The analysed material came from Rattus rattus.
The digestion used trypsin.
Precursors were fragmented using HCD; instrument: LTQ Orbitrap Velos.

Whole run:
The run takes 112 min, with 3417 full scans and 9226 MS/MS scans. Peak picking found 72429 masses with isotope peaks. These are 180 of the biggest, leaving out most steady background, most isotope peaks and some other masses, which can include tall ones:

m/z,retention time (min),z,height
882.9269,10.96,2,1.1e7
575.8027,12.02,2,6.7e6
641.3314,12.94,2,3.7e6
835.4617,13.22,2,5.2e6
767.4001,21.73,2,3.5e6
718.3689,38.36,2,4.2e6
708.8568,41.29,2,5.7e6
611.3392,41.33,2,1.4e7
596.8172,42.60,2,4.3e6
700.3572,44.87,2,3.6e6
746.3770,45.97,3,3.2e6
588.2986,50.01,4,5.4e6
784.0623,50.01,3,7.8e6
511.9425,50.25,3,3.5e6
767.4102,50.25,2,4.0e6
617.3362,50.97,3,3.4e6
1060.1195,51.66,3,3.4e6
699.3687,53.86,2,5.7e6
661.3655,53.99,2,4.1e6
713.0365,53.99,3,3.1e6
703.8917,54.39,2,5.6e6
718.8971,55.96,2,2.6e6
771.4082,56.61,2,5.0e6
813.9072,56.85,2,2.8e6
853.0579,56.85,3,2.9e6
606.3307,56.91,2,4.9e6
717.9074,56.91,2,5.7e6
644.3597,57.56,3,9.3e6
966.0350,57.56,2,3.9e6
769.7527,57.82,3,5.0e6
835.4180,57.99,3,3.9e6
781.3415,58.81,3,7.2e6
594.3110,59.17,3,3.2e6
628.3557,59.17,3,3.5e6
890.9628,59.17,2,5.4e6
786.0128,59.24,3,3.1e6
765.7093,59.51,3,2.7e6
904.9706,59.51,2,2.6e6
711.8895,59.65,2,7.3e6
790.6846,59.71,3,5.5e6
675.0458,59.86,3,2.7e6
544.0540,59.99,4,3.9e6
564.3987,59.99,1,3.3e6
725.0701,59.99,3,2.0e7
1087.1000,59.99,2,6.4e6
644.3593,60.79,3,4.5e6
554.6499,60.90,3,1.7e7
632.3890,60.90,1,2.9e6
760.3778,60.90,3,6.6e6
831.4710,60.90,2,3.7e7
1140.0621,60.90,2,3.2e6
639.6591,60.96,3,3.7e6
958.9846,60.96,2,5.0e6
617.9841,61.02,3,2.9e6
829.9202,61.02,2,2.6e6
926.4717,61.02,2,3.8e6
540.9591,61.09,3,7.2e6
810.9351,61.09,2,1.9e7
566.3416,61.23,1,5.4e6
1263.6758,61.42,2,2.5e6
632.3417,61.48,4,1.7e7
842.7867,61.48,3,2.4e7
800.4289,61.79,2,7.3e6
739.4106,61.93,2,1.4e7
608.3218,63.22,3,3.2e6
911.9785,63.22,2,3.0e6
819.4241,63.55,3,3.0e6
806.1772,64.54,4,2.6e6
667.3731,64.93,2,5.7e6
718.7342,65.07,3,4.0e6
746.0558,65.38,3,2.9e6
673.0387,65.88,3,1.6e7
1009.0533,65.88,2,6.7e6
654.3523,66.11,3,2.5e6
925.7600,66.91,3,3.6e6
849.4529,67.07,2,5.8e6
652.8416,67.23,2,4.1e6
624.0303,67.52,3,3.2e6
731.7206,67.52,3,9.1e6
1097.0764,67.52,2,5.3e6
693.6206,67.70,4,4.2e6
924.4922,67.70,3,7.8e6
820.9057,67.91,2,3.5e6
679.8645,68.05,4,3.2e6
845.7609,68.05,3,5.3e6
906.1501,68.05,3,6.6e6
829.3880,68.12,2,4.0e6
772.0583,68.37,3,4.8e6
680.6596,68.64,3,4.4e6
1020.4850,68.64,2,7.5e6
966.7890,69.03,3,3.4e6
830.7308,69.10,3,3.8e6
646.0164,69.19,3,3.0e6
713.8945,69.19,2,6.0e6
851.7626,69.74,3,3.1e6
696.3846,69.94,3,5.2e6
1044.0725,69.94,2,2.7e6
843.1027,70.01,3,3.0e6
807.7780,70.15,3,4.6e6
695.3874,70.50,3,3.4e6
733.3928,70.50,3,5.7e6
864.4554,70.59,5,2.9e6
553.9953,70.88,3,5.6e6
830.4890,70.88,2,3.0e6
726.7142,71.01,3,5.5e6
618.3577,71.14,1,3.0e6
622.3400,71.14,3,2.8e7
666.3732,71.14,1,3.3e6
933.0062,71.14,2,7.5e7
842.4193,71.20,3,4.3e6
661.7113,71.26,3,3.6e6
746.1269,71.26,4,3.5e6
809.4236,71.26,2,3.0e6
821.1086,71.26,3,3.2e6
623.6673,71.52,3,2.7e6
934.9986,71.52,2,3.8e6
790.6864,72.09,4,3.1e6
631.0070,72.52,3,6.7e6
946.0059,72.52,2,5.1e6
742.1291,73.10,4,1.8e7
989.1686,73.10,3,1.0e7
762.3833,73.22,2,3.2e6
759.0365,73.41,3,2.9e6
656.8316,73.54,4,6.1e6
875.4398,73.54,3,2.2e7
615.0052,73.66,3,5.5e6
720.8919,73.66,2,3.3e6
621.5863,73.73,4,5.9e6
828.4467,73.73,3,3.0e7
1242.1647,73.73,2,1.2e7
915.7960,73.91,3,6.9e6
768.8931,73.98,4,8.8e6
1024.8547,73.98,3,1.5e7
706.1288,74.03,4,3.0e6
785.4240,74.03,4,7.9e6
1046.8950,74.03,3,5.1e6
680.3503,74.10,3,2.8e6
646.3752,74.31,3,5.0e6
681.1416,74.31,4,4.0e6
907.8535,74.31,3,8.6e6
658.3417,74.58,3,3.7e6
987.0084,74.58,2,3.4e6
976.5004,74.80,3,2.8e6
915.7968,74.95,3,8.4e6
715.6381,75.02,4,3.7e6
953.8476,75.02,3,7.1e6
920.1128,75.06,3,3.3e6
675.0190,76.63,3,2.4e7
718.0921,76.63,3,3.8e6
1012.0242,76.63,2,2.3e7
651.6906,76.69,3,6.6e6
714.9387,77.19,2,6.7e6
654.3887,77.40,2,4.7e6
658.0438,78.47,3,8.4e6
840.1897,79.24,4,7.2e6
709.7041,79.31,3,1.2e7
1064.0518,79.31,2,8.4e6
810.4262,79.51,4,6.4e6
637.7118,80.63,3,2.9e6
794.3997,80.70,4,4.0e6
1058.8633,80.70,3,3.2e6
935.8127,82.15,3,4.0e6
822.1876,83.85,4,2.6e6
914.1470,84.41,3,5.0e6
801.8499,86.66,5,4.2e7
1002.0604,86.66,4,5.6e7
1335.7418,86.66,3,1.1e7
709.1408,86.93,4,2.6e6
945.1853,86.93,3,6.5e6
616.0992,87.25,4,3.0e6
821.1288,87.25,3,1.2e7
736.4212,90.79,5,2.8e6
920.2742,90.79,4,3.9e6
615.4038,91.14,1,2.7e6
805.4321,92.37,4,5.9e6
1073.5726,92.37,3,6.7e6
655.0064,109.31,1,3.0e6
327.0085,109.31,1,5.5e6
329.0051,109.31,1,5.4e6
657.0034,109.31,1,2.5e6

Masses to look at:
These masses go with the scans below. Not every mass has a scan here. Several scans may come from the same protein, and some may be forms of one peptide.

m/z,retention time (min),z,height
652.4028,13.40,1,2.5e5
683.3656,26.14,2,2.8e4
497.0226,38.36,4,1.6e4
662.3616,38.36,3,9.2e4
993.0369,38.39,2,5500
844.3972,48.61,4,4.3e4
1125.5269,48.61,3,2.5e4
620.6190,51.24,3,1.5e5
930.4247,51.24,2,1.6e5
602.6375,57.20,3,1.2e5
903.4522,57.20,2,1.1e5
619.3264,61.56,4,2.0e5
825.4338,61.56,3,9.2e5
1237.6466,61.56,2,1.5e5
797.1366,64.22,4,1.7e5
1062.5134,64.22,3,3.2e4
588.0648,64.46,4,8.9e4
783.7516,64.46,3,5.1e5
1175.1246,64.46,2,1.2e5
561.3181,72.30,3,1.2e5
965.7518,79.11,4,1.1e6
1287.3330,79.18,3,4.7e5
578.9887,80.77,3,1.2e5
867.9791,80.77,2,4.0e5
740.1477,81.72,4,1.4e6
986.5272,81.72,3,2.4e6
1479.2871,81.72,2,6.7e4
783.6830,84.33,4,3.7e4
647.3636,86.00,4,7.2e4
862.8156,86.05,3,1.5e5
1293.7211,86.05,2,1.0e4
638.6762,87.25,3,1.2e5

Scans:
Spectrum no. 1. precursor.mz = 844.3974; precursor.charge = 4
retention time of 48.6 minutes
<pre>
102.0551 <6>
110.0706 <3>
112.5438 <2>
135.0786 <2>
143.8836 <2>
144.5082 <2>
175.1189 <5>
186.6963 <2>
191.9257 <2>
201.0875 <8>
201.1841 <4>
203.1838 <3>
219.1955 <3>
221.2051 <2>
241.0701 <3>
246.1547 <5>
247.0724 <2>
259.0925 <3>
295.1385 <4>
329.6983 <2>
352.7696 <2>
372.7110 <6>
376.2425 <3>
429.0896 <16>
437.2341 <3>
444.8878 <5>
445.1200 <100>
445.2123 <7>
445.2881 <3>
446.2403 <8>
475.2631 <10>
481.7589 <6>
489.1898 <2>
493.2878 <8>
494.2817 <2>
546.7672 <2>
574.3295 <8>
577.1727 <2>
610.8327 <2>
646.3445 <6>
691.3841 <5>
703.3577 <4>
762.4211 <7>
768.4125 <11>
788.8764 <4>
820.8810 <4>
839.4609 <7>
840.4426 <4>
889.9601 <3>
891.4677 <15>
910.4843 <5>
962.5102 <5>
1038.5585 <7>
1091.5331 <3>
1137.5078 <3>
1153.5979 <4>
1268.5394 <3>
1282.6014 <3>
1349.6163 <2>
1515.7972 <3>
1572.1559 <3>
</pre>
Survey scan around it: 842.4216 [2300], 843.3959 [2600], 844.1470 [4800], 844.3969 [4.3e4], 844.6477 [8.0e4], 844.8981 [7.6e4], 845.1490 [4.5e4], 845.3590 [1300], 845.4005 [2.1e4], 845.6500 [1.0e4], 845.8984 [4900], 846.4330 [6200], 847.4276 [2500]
Annotation: 175.1189 [y1]; 246.1547 [y2]; 475.2631 [y4]; 574.3295 [y5]; 768.4125 [y7]; 839.4609 [y8]; 910.4843 [y9]; 1038.5585 [y10]; 1153.5979 [y11]; 1282.6014 [y12]; 820.8810 [y15²⁺]; 493.2878 [b2]; 691.3841 [b4]; 762.4211 [b5]; 891.4677 [b6]; 962.5102 [b7]; 1091.5331 [b8]; 788.8764 [y15-CH4SO²⁺]; 102.0551 [immonium E]; 110.0706 [immonium H]
Proposed sequence: [iTRAQ8plex]-STPTAEAEEAGIGDTPNM[Oxidation]EDQAAGHVTQAR
Match confidence: almost certain, 99%
Also possible: none in contention
From: Isoform Tau-C of Microtubule-associated protein tau (Mapt, P19332-3, Rattus norvegicus)

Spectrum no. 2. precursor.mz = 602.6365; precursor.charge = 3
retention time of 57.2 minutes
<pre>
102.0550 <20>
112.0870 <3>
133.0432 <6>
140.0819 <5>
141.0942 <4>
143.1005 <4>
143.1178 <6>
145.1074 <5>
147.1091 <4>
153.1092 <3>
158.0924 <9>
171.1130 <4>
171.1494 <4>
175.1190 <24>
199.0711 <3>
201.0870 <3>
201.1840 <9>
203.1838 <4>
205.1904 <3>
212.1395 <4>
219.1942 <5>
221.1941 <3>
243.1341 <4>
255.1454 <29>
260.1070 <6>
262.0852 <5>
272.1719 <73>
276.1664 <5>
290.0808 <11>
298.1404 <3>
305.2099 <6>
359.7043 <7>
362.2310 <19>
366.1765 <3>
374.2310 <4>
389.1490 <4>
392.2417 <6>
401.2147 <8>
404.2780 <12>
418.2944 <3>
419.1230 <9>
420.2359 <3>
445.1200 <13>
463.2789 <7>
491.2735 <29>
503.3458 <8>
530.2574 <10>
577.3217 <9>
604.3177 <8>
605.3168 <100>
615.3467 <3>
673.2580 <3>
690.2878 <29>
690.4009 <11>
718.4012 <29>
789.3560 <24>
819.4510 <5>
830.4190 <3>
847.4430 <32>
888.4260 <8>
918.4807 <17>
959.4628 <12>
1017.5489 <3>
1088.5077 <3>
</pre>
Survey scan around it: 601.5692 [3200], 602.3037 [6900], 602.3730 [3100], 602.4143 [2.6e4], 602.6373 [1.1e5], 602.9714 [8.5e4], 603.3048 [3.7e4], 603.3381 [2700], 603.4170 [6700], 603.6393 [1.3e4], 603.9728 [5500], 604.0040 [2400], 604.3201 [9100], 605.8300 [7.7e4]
Annotation: 175.1190 [y1]; 272.1719 [y2]; 401.2147 [y3]; 530.2574 [y4]; 690.2878 [y5]; 789.3560 [y6]; 888.4260 [y7]; 959.4628 [y8]; 1088.5077 [y9]; 362.2310 [b1]; 491.2735 [b2]; 605.3168 [b3]; 718.4012 [b4]; 847.4430 [b5]; 918.4807 [b6]; 1017.5489 [b7]; 158.0924 [y1-NH3]; 255.1454 [y2-NH3]; 673.2580 [y5-NH3]; 830.4190 [b5-NH3]; 463.2789 [a2]; 577.3217 [a3]; 690.4009 [a4]; 819.4510 [a5]; 143.1178 [int. AV-CO]; 171.1130 [int. AV]; 201.0870 [int. EA]; 243.1341 [int. LE]; 260.1070 [int. VC[Carbamidomethyl]]; 262.0852 [int. C[Carbamidomethyl]E-CO]; 290.0808 [int. C[Carbamidomethyl]E]; 389.1490 [int. VC[Carbamidomethyl]E]; 419.1230 [int. C[Carbamidomethyl]EE]; 102.0550 [immonium E]; 112.0870 [immonium R-NH3]; 133.0432 [immonium C(cam)]; 305.2099 [cleaved tag]
Proposed sequence: [iTRAQ8plex]-GENLEAVVC[Carbamidomethyl]EEPR
Match confidence: almost certain, 99%
Also possible: none in contention
From: CD99 antigen-like protein 2 (Cd99l2, Q8R1R5, Rattus norvegicus)

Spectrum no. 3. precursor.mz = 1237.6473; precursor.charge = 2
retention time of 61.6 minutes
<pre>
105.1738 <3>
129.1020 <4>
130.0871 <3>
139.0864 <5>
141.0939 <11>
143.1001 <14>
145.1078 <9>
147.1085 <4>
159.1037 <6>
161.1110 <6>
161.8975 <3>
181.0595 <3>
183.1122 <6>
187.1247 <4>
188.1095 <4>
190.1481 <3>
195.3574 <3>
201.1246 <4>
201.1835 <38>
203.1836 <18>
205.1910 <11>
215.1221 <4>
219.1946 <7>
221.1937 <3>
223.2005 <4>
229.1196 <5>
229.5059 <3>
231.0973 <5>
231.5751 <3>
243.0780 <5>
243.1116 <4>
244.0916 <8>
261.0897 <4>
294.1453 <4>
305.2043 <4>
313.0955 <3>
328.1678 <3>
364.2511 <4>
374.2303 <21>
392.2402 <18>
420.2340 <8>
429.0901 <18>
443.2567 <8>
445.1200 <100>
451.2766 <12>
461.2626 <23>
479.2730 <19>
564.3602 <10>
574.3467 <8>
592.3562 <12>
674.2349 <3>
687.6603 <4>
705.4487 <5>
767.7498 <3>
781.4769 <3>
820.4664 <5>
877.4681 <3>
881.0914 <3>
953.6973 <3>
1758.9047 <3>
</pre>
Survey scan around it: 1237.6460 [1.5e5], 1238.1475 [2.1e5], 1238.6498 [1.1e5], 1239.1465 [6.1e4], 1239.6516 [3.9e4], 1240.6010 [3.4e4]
Annotation: 392.2402 [b1]; 479.2730 [b2]; 592.3562 [b3]; 820.4664 [b5]; 461.2626 [b2-H2O]; 574.3467 [b3-H2O]; 364.2511 [a1]; 451.2766 [a2]; 564.3602 [a3]
Proposed sequence: [iTRAQ8plex]-SSLLDQNLTEEEVNM[Oxidation]K[iTRAQ8plex]
Match confidence: highly likely, 90%
Also possible: none in contention
From: Dystonin (Dst, A0A8I5ZQD4, Rattus norvegicus)

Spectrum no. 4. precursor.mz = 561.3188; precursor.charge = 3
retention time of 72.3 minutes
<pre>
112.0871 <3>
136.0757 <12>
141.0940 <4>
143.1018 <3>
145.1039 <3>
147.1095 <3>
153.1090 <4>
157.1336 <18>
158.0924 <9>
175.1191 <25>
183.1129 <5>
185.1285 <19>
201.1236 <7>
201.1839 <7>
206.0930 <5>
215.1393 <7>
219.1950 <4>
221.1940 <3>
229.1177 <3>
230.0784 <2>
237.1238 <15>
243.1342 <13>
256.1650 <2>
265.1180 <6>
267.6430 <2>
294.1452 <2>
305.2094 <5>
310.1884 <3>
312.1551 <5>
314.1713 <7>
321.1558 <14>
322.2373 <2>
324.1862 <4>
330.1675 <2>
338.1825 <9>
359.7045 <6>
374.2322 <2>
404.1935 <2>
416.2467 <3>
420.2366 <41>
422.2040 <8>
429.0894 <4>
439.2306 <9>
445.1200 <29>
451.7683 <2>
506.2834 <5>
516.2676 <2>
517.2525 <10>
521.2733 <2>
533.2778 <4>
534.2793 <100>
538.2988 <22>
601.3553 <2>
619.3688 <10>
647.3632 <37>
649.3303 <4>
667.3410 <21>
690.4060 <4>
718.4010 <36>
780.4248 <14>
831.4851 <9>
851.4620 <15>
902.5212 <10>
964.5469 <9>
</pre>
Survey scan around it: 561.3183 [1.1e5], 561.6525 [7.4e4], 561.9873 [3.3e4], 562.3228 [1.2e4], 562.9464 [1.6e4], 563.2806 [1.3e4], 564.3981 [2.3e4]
Annotation: 175.1191 [y1]; 338.1825 [y2]; 439.2306 [y3]; 538.2988 [y4]; 667.3410 [y5]; 780.4248 [y6]; 851.4620 [y7]; 964.5469 [y8]; 420.2366 [b1]; 534.2793 [b2]; 647.3632 [b3]; 718.4010 [b4]; 831.4851 [b5]; 902.5212 [b6]; 158.0924 [y1-NH3]; 321.1558 [y2-NH3]; 422.2040 [y3-NH3]; 521.2733 [y4-NH3]; 649.3303 [y5-H2O]; 516.2676 [b2-H2O]; 517.2525 [b2-NH3]; 506.2834 [a2]; 619.3688 [a3]; 690.4060 [a4]; 157.1336 [int. IA-CO]; 183.1129 [int. VT-H2O]; 185.1285 [int. IA]; 201.1236 [int. VT]; 215.1393 [int. LE-CO]; 229.1177 [int. EV]; 237.1238 [int. TY-CO]; 243.1342 [int. LE]; 256.1650 [int. ALA]; 265.1180 [int. TY]; 312.1551 [int. EVT-H2O]; 314.1713 [int. ALE]; 330.1675 [int. EVT]; 112.0871 [immonium R-NH3]; 136.0757 [immonium Y]; 305.2094 [cleaved tag]
Proposed sequence: [iTRAQ8plex]-N[Deamidated]NIALALEVTYR
Match confidence: highly likely, 95%
Also possible: none in contention
From: ATP synthase peripheral stalk subunit b, mitochondrial (Atp5pb, P19511, Rattus norvegicus)

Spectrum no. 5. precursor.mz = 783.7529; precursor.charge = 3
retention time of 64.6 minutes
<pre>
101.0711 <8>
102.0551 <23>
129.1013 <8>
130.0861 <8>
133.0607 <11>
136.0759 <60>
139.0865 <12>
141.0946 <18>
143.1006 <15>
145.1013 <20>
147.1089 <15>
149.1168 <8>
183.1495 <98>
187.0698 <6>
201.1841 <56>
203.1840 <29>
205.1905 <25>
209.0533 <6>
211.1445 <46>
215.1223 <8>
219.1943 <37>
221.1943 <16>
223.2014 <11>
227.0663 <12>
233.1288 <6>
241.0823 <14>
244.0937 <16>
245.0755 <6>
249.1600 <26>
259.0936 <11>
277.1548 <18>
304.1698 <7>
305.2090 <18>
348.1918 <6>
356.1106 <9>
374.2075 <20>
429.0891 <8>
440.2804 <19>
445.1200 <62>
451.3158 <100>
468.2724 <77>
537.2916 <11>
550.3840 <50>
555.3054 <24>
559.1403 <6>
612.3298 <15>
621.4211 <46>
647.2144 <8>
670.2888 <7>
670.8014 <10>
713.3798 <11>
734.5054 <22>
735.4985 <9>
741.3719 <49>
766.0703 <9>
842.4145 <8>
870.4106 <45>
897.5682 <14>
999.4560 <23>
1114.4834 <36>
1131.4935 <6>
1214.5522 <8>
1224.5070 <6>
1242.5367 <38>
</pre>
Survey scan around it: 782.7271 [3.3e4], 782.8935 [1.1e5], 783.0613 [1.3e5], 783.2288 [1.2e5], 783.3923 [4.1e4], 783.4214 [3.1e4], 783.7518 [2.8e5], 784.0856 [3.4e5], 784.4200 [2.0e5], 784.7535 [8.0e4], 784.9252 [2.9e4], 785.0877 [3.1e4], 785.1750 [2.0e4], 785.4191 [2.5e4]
Annotation: 451.3158 [y1]; 550.3840 [y2]; 621.4211 [y3]; 734.5054 [y4]; 897.5682 [y5]; 468.2724 [b1]; 555.3054 [b2]; 612.3298 [b3]; 741.3719 [b4]; 870.4106 [b5]; 999.4560 [b6]; 1114.4834 [b7]; 1242.5367 [b8]; 537.2916 [b2-H2O]; 440.2804 [a1]; 713.3798 [a4]; 842.4145 [a5]; 1214.5522 [a8]; 183.1495 [int. PI-CO]; 187.0698 [int. GE]; 211.1445 [int. PI]; 227.0663 [int. ED-H2O]; 241.0823 [int. EE-H2O]; 244.0937 [int. DQ]; 245.0755 [int. ED]; 249.1600 [int. IY-CO]; 259.0936 [int. EE]; 277.1548 [int. IY]; 348.1918 [int. YLA]; 374.2075 [int. PIY]; 101.0711 [immonium Q]; 102.0551 [immonium E]; 136.0759 [immonium Y]; 305.2090 [cleaved tag]; 735.4985 [y4 13C]
Proposed sequence: [iTRAQ8plex]-YSGEEEDQPIYLAVK[iTRAQ8plex]
Match confidence: almost certain, 99%
Also possible: none in contention
From: Neudesin (Nenf, Q6IUR5, Rattus norvegicus)

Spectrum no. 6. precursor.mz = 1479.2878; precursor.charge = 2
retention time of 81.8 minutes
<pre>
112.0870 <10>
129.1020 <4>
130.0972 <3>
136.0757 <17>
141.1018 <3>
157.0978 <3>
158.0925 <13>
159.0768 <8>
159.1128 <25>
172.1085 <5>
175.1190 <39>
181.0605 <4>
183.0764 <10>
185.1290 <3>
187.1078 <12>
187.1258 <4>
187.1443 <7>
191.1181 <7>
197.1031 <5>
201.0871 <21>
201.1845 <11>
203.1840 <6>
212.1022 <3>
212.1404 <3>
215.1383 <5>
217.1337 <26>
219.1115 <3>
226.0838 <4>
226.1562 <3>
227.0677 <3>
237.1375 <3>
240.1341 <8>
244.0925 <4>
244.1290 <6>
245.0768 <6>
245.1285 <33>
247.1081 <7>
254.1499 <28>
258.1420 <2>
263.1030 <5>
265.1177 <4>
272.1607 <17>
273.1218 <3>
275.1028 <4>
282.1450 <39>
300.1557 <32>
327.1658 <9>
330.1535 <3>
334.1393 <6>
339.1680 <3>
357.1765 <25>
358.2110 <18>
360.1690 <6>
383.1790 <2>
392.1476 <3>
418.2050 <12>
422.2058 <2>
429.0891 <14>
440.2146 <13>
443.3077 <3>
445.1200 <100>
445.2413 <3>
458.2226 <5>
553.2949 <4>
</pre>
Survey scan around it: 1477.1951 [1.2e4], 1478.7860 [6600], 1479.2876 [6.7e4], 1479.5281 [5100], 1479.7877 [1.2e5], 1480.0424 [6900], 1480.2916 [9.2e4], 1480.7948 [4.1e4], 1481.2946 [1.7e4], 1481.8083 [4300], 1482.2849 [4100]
Annotation: 175.1190 [y1]; 418.2050 [y3]; 201.0871 [b2]; 300.1557 [b3]; 357.1765 [b4]; 458.2226 [b5]; 158.0925 [y1-NH3]; 273.1218 [y2-NH3]; 183.0764 [b2-H2O]; 282.1450 [b3-H2O]; 339.1680 [b4-H2O]; 440.2146 [b5-H2O]; 553.2949 [b6-H2O]; 272.1607 [a3]; 240.1341 [int. VGT-H2O]; 244.1290 [int. SVG]; 258.1420 [int. VGT]; 334.1393 [int. AFD]; 358.2110 [int. PFL]; 392.1476 [int. FDE]; 112.0870 [immonium R-NH3]; 136.0757 [immonium Y]
Proposed sequence: [Acetyl]-ASVGTLAFDEYGRPFLIIK[iTRAQ8plex]DQDR
Match confidence: highly likely, 90%
Also possible: none in contention
From: T-complex protein 1 subunit epsilon (Cct5, Q68FQ0, Rattus norvegicus)

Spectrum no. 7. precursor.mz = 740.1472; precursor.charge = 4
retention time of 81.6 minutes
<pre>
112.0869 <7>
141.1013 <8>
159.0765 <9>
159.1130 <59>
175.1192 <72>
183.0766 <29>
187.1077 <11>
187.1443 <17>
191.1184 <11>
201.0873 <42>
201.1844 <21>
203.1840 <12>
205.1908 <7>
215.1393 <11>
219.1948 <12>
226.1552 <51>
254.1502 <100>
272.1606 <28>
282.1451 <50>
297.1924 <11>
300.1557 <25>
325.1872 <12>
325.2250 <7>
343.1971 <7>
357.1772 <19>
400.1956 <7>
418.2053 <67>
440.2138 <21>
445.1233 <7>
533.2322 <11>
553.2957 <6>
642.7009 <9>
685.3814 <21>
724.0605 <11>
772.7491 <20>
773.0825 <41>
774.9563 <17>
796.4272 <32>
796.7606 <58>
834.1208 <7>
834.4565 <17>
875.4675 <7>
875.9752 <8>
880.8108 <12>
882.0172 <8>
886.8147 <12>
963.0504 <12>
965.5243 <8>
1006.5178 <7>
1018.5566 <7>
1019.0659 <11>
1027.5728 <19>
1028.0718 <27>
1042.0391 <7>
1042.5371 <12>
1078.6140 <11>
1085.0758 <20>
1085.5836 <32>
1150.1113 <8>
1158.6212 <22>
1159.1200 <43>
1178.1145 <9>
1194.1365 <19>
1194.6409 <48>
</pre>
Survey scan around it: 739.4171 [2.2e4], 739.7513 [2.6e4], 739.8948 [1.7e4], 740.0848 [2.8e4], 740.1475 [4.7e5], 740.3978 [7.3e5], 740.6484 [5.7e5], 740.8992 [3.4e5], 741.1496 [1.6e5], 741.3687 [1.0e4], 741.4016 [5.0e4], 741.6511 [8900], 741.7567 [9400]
The same neutral mass as scan 6, at another charge and at about the same time. Shared peaks include scan 6's b2, b3, b4, y1 and y3.
Annotation: 175.1192 [y1]; 418.2053 [y3]; 533.2322 [y4]; 965.5243 [y5]; 1078.6140 [y6]; 774.9563 [y10²⁺]; 963.0504 [y13²⁺]; 1027.5728 [y14²⁺]; 685.3814 [y14³⁺]; 1085.0758 [y15²⁺]; 1158.6212 [y16²⁺]; 772.7491 [y16³⁺]; 1194.1365 [y17²⁺]; 796.4272 [y17³⁺]; 834.1208 [y18³⁺]; 886.8147 [y20³⁺]; 201.0873 [b2]; 300.1557 [b3]; 357.1772 [b4]; 400.1956 [y3-H2O]; 1019.0659 [y14-NH3²⁺]; 1150.1113 [y16-NH3²⁺]; 183.0766 [b2-H2O]; 282.1451 [b3-H2O]; 440.2138 [b5-H2O]; 553.2957 [b6-H2O]; 272.1606 [a3]; 159.0765 [int. GT]; 159.1130 [int. SV-CO]; 187.1077 [int. SV]; 187.1443 [int. TL-CO]; 215.1393 [int. TL]; 343.1971 [int. GTLA]; 112.0869 [immonium R-NH3]; 773.0825 [y16³⁺ 13C]; 796.7606 [y17³⁺ 13C]; 834.4565 [y18³⁺ 13C]; 1028.0718 [y14²⁺ 13C]; 1085.5836 [y15²⁺ 13C]; 1159.1200 [y16²⁺ 13C]; 1194.6409 [y17²⁺ 13C]
Proposed sequence: [Acetyl]-ASVGTLAFDEYGRPFLIIK[iTRAQ8plex]DQDR
Match confidence: almost certain, 99%
Also possible: none in contention
From: T-complex protein 1 subunit epsilon (Cct5, Q68FQ0, Rattus norvegicus)

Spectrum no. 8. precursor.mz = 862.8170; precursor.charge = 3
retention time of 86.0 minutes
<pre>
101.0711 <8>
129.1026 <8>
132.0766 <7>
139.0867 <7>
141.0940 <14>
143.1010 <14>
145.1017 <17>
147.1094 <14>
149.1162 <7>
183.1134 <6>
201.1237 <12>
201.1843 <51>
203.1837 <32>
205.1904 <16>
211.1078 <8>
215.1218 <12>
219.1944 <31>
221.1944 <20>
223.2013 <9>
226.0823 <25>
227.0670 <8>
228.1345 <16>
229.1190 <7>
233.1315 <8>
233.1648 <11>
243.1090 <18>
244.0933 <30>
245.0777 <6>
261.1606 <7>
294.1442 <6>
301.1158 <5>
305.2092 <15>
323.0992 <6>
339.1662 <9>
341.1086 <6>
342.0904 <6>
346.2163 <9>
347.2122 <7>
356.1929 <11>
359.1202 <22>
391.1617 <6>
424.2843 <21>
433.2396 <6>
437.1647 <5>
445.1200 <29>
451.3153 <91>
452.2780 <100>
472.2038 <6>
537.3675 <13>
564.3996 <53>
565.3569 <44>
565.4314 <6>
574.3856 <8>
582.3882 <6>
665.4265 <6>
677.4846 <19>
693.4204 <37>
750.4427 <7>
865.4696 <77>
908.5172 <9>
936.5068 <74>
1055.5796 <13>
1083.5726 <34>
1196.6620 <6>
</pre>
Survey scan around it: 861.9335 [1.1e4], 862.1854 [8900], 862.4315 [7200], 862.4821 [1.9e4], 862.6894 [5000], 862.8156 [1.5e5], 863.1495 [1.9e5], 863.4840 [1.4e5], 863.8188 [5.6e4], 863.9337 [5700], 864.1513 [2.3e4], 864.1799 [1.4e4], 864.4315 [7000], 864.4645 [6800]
Annotation: 451.3153 [y1]; 564.3996 [y2]; 677.4846 [y3]; 452.2780 [b1]; 565.3569 [b2]; 693.4204 [b3]; 750.4427 [b4]; 865.4696 [b5]; 936.5068 [b6]; 1083.5726 [b7]; 1196.6620 [b8]; 424.2843 [a1]; 537.3675 [a2]; 665.4265 [a3]; 908.5172 [a6]; 1055.5796 [a7]; 201.1237 [int. DL-CO]; 226.0823 [int. NE-H2O]; 227.0670 [int. ED-H2O]; 228.1345 [int. LN]; 229.1190 [int. DL]; 233.1648 [int. FL-CO]; 243.1090 [int. NQ]; 244.0933 [int. NE]; 245.0777 [int. ED]; 261.1606 [int. FL]; 301.1158 [int. QGD]; 341.1086 [int. NED-H2O]; 356.1929 [int. LNQ]; 359.1202 [int. NED]; 391.1617 [int. GDAF]; 472.2038 [int. LNED]; 101.0711 [immonium Q]; 305.2092 [cleaved tag]
Proposed sequence: [iTRAQ8plex]-FLQGDAFLNEDLNQLIK[iTRAQ8plex]
Match confidence: almost certain, 99%
Also possible: none in contention
From: Nucleolar complex protein 3 homolog (Noc3l, D4AB23, Rattus norvegicus)

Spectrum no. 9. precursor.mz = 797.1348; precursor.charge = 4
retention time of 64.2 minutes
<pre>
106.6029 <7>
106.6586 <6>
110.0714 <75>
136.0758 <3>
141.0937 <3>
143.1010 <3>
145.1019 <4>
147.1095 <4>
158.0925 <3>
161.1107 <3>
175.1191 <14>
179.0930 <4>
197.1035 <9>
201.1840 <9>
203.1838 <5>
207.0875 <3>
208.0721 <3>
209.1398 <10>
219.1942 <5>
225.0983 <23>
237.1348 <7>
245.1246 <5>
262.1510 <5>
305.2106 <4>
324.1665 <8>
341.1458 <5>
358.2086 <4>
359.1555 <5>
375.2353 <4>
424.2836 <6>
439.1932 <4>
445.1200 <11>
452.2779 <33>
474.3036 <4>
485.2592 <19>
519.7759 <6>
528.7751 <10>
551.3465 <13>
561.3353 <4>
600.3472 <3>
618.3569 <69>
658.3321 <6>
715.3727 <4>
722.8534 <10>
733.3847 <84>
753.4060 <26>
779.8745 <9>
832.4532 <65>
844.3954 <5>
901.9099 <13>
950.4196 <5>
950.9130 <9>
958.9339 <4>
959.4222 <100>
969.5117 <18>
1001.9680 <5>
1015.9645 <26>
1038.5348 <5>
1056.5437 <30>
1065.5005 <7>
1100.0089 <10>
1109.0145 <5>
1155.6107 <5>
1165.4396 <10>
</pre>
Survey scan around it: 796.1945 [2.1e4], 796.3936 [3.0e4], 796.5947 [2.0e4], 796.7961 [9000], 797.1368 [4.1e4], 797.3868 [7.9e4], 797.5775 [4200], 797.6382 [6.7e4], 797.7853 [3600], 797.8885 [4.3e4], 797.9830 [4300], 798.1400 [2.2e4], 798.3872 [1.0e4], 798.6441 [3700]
Annotation: 175.1191 [y1]; 262.1510 [y2]; 375.2353 [y3]; 474.3036 [y4]; 561.3353 [y5]; 618.3569 [y6]; 733.3847 [y7]; 832.4532 [y8]; 969.5117 [y9]; 485.2592 [y9²⁺]; 1056.5437 [y10]; 528.7751 [y10²⁺]; 1155.6107 [y11]; 452.2779 [b1]; 551.3465 [b2]; 753.4060 [b4]; 519.7759 [b6²⁺]; 658.3321 [b8²⁺]; 722.8534 [b9²⁺]; 779.8745 [b10²⁺]; 844.3954 [b11²⁺]; 901.9099 [b12²⁺]; 959.4222 [b13²⁺]; 1015.9645 [b14²⁺]; 1065.5005 [b15²⁺]; 1109.0145 [b16²⁺]; 158.0925 [y1-NH3]; 245.1246 [y2-NH3]; 358.2086 [y3-NH3]; 600.3472 [y6-H2O]; 715.3727 [y7-H2O]; 950.4196 [b13-H2O²⁺]; 950.9130 [b13-NH3²⁺]; 1100.0089 [b16-H2O²⁺]; 424.2836 [a1]; 197.1035 [int. SH-CO]; 207.0875 [int. SH-H2O]; 209.1398 [int. HV-CO]; 225.0983 [int. SH]; 237.1348 [int. HV]; 324.1665 [int. VSH]; 359.1555 [int. VDGS]; 439.1932 [int. SHVD]; 110.0714 [immonium H]; 136.0758 [immonium Y]; 305.2106 [cleaved tag]
Proposed sequence: [iTRAQ8plex]-FVSDERYNENEDDLVSHVDGSVISR
Match confidence: almost certain, 99%
Also possible: none in contention
From: Nectin-3 (Nectin3, A6IQW8, Rattus norvegicus)

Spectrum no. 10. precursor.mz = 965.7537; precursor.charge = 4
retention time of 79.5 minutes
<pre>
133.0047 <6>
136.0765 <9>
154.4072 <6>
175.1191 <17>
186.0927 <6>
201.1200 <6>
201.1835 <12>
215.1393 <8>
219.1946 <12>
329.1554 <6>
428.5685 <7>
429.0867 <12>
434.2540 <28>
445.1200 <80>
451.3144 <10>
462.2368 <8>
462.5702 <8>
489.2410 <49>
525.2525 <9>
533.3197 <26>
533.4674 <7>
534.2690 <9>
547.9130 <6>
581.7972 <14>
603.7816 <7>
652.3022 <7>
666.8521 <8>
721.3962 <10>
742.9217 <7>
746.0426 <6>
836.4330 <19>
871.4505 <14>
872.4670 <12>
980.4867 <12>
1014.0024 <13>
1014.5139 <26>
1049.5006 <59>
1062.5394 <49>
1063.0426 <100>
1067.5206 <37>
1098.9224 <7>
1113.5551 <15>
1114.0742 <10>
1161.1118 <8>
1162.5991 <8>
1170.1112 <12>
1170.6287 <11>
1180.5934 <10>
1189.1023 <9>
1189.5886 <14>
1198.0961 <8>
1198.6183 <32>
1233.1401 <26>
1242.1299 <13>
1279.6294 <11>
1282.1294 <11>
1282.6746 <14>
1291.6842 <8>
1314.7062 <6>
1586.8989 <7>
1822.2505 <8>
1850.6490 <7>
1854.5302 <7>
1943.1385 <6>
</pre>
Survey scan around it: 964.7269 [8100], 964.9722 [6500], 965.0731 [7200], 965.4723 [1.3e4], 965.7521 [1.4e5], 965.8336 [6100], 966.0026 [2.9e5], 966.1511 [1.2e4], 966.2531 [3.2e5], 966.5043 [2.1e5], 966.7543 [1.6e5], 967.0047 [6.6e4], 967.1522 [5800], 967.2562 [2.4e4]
Annotation: 175.1191 [y1]; 489.2410 [y4]; 1314.7062 [y11]; 871.4505 [y14²⁺]; 1014.0024 [y17²⁺]; 1062.5394 [y18²⁺]; 1198.0961 [y21²⁺]; 434.2540 [b1]; 533.3197 [b2]; 721.3962 [b4]; 836.4330 [b5]; 980.4867 [b7]; 1067.5206 [b8]; 1180.5934 [b9]; 1279.6294 [b10]; 1161.1118 [y20-NH3²⁺]; 1189.1023 [y21-H2O²⁺]; 1189.5886 [y21-NH3²⁺]; 1233.1401 [y22-NH3²⁺]; 1282.1294 [y23-H2O²⁺]; 1282.6746 [y23-NH3²⁺]; 1049.5006 [b8-H2O]; 1162.5991 [b9-H2O]; 201.1200 [int. VT]; 215.1393 [int. LT]; 329.1554 [int. RDG]; 136.0765 [immonium Y]; 1014.5139 [y17²⁺ 13C]; 1063.0426 [y18²⁺ 13C]
Proposed sequence: [iTRAQ8plex]-EVTSDSGSIVVSGLTPGVEYTYTIQVLRDGQER
Match confidence: highly likely, 90%
Also possible: none in contention
From: Fibronectin (Fn1, P04937, Rattus norvegicus)

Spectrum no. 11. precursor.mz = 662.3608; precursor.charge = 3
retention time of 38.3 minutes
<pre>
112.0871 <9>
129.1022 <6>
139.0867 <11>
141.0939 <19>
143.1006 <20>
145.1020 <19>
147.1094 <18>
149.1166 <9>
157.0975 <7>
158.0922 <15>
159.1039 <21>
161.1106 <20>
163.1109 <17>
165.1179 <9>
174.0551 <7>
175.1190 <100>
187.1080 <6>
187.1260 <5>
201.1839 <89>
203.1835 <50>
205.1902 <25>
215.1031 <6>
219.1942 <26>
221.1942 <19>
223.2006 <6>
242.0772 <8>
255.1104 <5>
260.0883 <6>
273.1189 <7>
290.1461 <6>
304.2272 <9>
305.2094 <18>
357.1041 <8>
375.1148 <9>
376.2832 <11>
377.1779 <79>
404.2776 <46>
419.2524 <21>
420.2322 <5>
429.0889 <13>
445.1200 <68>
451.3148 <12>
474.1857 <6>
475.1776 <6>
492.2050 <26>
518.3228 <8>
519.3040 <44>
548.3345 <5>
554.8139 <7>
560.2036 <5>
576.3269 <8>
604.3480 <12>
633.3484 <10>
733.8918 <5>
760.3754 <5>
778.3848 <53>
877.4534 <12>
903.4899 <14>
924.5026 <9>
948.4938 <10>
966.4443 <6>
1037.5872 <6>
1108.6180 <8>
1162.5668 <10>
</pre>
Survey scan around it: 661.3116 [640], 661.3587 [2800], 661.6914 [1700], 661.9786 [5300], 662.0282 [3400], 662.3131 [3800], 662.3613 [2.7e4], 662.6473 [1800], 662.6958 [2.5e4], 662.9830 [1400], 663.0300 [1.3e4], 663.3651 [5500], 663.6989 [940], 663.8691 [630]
Annotation: 175.1190 [y1]; 290.1461 [y2]; 377.1779 [y3]; 492.2050 [y4]; 924.5026 [y5]; 1037.5872 [y6]; 1108.6180 [y7]; 554.8139 [y7²⁺]; 604.3480 [y8²⁺]; 733.8918 [y11²⁺]; 404.2776 [b1]; 519.3040 [b2]; 576.3269 [b3]; 778.3848 [b5]; 877.4534 [b6]; 948.4938 [b7]; 158.0922 [y1-NH3]; 273.1189 [y2-NH3]; 474.1857 [y4-H2O]; 475.1776 [y4-NH3]; 760.3754 [b5-H2O]; 376.2832 [a1]; 548.3345 [a3]; 187.1080 [int. DV-CO]; 215.1031 [int. DV]; 242.0772 [int. DGS-H2O]; 260.0883 [int. DGS]; 375.1148 [int. DGSD]; 112.0871 [immonium R-NH3]; 305.2094 [cleaved tag]
Proposed sequence: [iTRAQ8plex]-VDGSDVALK[iTRAQ8plex]DSDR
Match confidence: almost certain, 99%
Also possible: none in contention
From: Protein transport protein Sec31A (Sec31a, Q9Z2Q1, Rattus norvegicus)

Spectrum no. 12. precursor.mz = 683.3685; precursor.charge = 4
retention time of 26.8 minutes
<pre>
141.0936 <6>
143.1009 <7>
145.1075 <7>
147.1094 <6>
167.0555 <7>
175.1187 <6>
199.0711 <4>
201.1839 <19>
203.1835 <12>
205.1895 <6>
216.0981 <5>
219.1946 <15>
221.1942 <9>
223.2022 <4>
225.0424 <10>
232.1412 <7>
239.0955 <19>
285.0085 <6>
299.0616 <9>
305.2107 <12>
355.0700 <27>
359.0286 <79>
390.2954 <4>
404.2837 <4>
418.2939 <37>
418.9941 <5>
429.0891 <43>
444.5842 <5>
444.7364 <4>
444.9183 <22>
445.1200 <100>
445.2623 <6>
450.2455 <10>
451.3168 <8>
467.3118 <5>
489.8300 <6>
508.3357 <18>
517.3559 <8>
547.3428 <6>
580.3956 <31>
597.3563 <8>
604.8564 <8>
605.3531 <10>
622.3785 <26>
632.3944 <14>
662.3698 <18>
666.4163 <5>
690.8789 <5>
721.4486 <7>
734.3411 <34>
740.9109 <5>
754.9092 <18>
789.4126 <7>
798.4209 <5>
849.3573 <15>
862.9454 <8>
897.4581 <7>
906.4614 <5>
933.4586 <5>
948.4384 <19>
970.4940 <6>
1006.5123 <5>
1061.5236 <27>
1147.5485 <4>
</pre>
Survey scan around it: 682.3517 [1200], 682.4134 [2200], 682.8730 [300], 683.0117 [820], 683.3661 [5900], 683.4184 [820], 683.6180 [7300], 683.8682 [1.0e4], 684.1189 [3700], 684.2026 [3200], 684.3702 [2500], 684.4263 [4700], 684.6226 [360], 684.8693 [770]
Annotation: no ion series assigned
Proposed sequence: unassigned

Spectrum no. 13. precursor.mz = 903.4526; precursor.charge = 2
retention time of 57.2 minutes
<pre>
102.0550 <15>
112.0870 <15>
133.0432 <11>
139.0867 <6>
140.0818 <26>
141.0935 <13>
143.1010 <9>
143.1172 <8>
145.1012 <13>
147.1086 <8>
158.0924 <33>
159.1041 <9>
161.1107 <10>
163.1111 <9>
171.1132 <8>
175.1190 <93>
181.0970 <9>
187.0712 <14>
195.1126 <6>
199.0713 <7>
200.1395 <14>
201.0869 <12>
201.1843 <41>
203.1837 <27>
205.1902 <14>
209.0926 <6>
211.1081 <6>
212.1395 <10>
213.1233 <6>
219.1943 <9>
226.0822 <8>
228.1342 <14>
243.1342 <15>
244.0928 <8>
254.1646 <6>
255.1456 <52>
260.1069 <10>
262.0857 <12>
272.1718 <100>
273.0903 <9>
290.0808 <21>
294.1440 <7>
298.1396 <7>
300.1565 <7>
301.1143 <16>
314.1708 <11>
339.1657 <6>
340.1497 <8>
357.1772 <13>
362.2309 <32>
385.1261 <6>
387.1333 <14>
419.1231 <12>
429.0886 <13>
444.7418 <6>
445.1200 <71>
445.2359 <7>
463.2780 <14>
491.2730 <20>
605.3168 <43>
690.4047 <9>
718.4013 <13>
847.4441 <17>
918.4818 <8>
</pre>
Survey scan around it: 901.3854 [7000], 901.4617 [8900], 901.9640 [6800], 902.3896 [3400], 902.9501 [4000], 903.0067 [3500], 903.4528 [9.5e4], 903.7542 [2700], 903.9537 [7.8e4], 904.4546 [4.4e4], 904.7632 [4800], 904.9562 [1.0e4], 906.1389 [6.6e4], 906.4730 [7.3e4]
The same neutral mass as scan 2, at another charge and at about the same time. Shared peaks include scan 2's b1, b2, b3, b4, b5, b6, y1 and y2.
Annotation: 175.1190 [y1]; 272.1718 [y2]; 362.2309 [b1]; 491.2730 [b2]; 605.3168 [b3]; 718.4013 [b4]; 847.4441 [b5]; 918.4818 [b6]; 158.0924 [y1-NH3]; 254.1646 [y2-H2O]; 255.1456 [y2-NH3]; 463.2780 [a2]; 690.4047 [a4]; 300.1565 [int. EAV]; 314.1708 [int. LEA]; 339.1657 [int. ENL-H2O]; 357.1772 [int. ENL]; 419.1231 [int. C[Carbamidomethyl]EE]; 102.0550 [immonium E]; 112.0870 [immonium R-NH3]; 133.0432 [immonium C(cam)]
Proposed sequence: [iTRAQ8plex]-GENLEAVVC[Carbamidomethyl]EEPR
Match confidence: almost certain, 99%
Also possible: none in contention
From: CD99 antigen-like protein 2 (Cd99l2, Q8R1R5, Rattus norvegicus)

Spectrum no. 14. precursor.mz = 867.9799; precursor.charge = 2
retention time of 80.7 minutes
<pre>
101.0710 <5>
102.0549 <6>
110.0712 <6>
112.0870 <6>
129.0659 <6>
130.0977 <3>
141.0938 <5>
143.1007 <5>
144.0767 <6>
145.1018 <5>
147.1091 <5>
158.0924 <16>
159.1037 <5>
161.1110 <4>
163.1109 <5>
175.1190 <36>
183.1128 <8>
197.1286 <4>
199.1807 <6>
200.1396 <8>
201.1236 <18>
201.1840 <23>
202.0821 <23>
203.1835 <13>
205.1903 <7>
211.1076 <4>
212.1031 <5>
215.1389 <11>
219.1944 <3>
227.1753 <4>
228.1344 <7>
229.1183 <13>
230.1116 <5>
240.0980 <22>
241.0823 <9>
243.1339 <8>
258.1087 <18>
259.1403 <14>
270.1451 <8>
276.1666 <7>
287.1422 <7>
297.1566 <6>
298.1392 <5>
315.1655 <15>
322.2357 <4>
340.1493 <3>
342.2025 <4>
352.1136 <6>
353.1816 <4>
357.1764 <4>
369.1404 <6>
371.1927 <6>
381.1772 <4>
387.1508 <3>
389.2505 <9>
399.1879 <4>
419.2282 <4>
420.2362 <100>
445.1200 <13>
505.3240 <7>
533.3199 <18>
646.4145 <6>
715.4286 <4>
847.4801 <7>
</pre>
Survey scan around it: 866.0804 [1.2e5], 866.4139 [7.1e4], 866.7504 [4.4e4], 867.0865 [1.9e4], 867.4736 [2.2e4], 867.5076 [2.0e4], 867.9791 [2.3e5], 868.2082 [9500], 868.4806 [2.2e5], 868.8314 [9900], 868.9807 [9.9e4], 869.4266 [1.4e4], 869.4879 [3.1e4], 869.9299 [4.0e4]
Annotation: 175.1190 [y1]; 276.1666 [y2]; 389.2505 [y3]; 420.2362 [b1]; 533.3199 [b2]; 646.4145 [b3]; 847.4801 [b5]; 158.0924 [y1-NH3]; 259.1403 [y2-NH3]; 715.4286 [b4-H2O]; 505.3240 [a2]; 297.1566 [int. LSN-H2O]; 315.1655 [int. LSN]; 353.1816 [int. LEQ-H2O]; 357.1764 [int. NLE]; 369.1404 [int. EQE-H2O]; 371.1927 [int. LEQ]; 387.1508 [int. EQE]; 101.0710 [immonium Q]; 102.0549 [immonium E]; 112.0870 [immonium R-NH3]
Proposed sequence: [iTRAQ8plex]-DLLSNLEQEITR
Match confidence: almost certain, 99%
Also possible: none in contention
From: mRNA export factor GLE1 (Gle1, Q4KLN4, Rattus norvegicus)

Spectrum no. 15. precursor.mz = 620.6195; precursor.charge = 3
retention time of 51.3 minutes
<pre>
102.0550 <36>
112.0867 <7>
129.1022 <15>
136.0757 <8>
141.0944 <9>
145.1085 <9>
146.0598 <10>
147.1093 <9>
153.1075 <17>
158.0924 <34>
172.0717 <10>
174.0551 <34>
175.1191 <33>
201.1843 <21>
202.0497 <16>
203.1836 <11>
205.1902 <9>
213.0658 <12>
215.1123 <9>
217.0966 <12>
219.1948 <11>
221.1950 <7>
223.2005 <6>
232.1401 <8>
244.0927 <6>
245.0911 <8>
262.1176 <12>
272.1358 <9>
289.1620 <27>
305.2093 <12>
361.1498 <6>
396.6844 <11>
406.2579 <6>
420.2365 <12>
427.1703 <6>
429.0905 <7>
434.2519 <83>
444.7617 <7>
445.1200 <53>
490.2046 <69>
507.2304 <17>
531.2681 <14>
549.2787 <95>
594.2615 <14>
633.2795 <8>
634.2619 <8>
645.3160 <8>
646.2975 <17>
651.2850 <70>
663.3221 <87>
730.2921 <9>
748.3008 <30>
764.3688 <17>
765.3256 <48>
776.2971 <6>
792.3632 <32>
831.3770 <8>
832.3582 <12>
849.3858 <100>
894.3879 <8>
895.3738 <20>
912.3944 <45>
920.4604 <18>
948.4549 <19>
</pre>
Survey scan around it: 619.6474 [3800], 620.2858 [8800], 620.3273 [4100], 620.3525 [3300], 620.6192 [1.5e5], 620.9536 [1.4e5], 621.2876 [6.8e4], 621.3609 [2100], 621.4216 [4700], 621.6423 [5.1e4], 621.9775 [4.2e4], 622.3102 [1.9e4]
Annotation: 175.1191 [y1]; 232.1401 [y2]; 289.1620 [y3]; 507.2304 [y4]; 594.2615 [y5]; 651.2850 [y6]; 765.3256 [y7]; 912.3944 [y8]; 434.2519 [b1]; 549.2787 [b2]; 663.3221 [b3]; 792.3632 [b4]; 849.3858 [b5]; 948.4549 [b6]; 158.0924 [y1-NH3]; 215.1123 [y2-NH3]; 272.1358 [y3-NH3]; 490.2046 [y4-NH3]; 633.2795 [y6-H2O]; 634.2619 [y6-NH3]; 748.3008 [y7-NH3]; 894.3879 [y8-H2O]; 895.3738 [y8-NH3]; 531.2681 [b2-H2O]; 645.3160 [b3-H2O]; 646.2975 [b3-NH3]; 831.3770 [b5-H2O]; 832.3582 [b5-NH3]; 406.2579 [a1]; 764.3688 [a4]; 920.4604 [a6]; 172.0717 [int. NG]; 244.0927 [int. NE]; 262.1176 [int. FN]; 102.0550 [immonium E]; 112.0867 [immonium R-NH3]; 305.2093 [cleaved tag]
Proposed sequence: [iTRAQ8plex]-EDNEGVFNGSW[Dioxidation]GGR
Match confidence: highly likely, 90%
Also possible: none in contention
From: Alpha-aminoadipic semialdehyde dehydrogenase (Aldh7a1, Q64057, Rattus norvegicus)

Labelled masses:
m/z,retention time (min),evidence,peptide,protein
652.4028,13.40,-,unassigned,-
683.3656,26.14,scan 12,unassigned,-
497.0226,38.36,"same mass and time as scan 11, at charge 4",[iTRAQ8plex]-VDGSDVALK[iTRAQ8plex]DSDR,Sec31a
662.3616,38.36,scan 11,[iTRAQ8plex]-VDGSDVALK[iTRAQ8plex]DSDR,Sec31a
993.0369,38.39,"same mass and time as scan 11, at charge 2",[iTRAQ8plex]-VDGSDVALK[iTRAQ8plex]DSDR,Sec31a
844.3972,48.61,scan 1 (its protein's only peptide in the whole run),[iTRAQ8plex]-STPTAEAEEAGIGDTPNM[Oxidation]EDQAAGHVTQAR,Mapt (rests on one peptide)
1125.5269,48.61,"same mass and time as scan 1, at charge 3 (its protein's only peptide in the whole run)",[iTRAQ8plex]-STPTAEAEEAGIGDTPNM[Oxidation]EDQAAGHVTQAR,Mapt (rests on one peptide)
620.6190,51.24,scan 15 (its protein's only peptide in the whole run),[iTRAQ8plex]-EDNEGVFNGSW[Dioxidation]GGR,Aldh7a1 (rests on one peptide)
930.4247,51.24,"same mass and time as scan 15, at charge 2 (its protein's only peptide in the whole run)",[iTRAQ8plex]-EDNEGVFNGSW[Dioxidation]GGR,Aldh7a1 (rests on one peptide)
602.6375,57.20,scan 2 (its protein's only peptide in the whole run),[iTRAQ8plex]-GENLEAVVC[Carbamidomethyl]EEPR,Cd99l2 (rests on one peptide)
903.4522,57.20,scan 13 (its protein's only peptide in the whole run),[iTRAQ8plex]-GENLEAVVC[Carbamidomethyl]EEPR,Cd99l2 (rests on one peptide)
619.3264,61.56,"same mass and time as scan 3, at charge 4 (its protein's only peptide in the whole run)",[iTRAQ8plex]-SSLLDQNLTEEEVNM[Oxidation]K[iTRAQ8plex],Dst (rests on one peptide)
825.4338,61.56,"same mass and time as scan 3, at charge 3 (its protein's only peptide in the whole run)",[iTRAQ8plex]-SSLLDQNLTEEEVNM[Oxidation]K[iTRAQ8plex],Dst (rests on one peptide)
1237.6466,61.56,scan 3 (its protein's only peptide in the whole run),[iTRAQ8plex]-SSLLDQNLTEEEVNM[Oxidation]K[iTRAQ8plex],Dst (rests on one peptide)
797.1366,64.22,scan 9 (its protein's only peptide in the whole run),[iTRAQ8plex]-FVSDERYNENEDDLVSHVDGSVISR,Nectin3 (rests on one peptide)
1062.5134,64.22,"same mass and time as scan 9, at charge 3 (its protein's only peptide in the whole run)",[iTRAQ8plex]-FVSDERYNENEDDLVSHVDGSVISR,Nectin3 (rests on one peptide)
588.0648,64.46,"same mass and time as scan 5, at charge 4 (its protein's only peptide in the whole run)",[iTRAQ8plex]-YSGEEEDQPIYLAVK[iTRAQ8plex],Nenf (rests on one peptide)
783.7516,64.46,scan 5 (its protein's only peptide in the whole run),[iTRAQ8plex]-YSGEEEDQPIYLAVK[iTRAQ8plex],Nenf (rests on one peptide)
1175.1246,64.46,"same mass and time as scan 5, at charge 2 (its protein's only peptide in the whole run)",[iTRAQ8plex]-YSGEEEDQPIYLAVK[iTRAQ8plex],Nenf (rests on one peptide)
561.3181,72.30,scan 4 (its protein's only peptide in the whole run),[iTRAQ8plex]-N[Deamidated]NIALALEVTYR,Atp5pb (rests on one peptide)
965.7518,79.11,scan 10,[iTRAQ8plex]-EVTSDSGSIVVSGLTPGVEYTYTIQVLRDGQER,Fn1
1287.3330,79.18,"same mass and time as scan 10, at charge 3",[iTRAQ8plex]-EVTSDSGSIVVSGLTPGVEYTYTIQVLRDGQER,Fn1
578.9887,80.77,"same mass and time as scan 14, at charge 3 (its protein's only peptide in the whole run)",[iTRAQ8plex]-DLLSNLEQEITR,Gle1 (rests on one peptide)
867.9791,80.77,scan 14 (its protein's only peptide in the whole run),[iTRAQ8plex]-DLLSNLEQEITR,Gle1 (rests on one peptide)
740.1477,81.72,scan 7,[Acetyl]-ASVGTLAFDEYGRPFLIIK[iTRAQ8plex]DQDR,Cct5
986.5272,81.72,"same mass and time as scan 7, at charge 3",[Acetyl]-ASVGTLAFDEYGRPFLIIK[iTRAQ8plex]DQDR,Cct5
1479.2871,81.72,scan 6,[Acetyl]-ASVGTLAFDEYGRPFLIIK[iTRAQ8plex]DQDR,Cct5
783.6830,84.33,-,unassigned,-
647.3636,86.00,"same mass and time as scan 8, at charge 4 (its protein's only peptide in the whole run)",[iTRAQ8plex]-FLQGDAFLNEDLNQLIK[iTRAQ8plex],Noc3l (rests on one peptide)
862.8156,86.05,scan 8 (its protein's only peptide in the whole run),[iTRAQ8plex]-FLQGDAFLNEDLNQLIK[iTRAQ8plex],Noc3l (rests on one peptide)
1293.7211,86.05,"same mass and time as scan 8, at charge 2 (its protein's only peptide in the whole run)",[iTRAQ8plex]-FLQGDAFLNEDLNQLIK[iTRAQ8plex],Noc3l (rests on one peptide)
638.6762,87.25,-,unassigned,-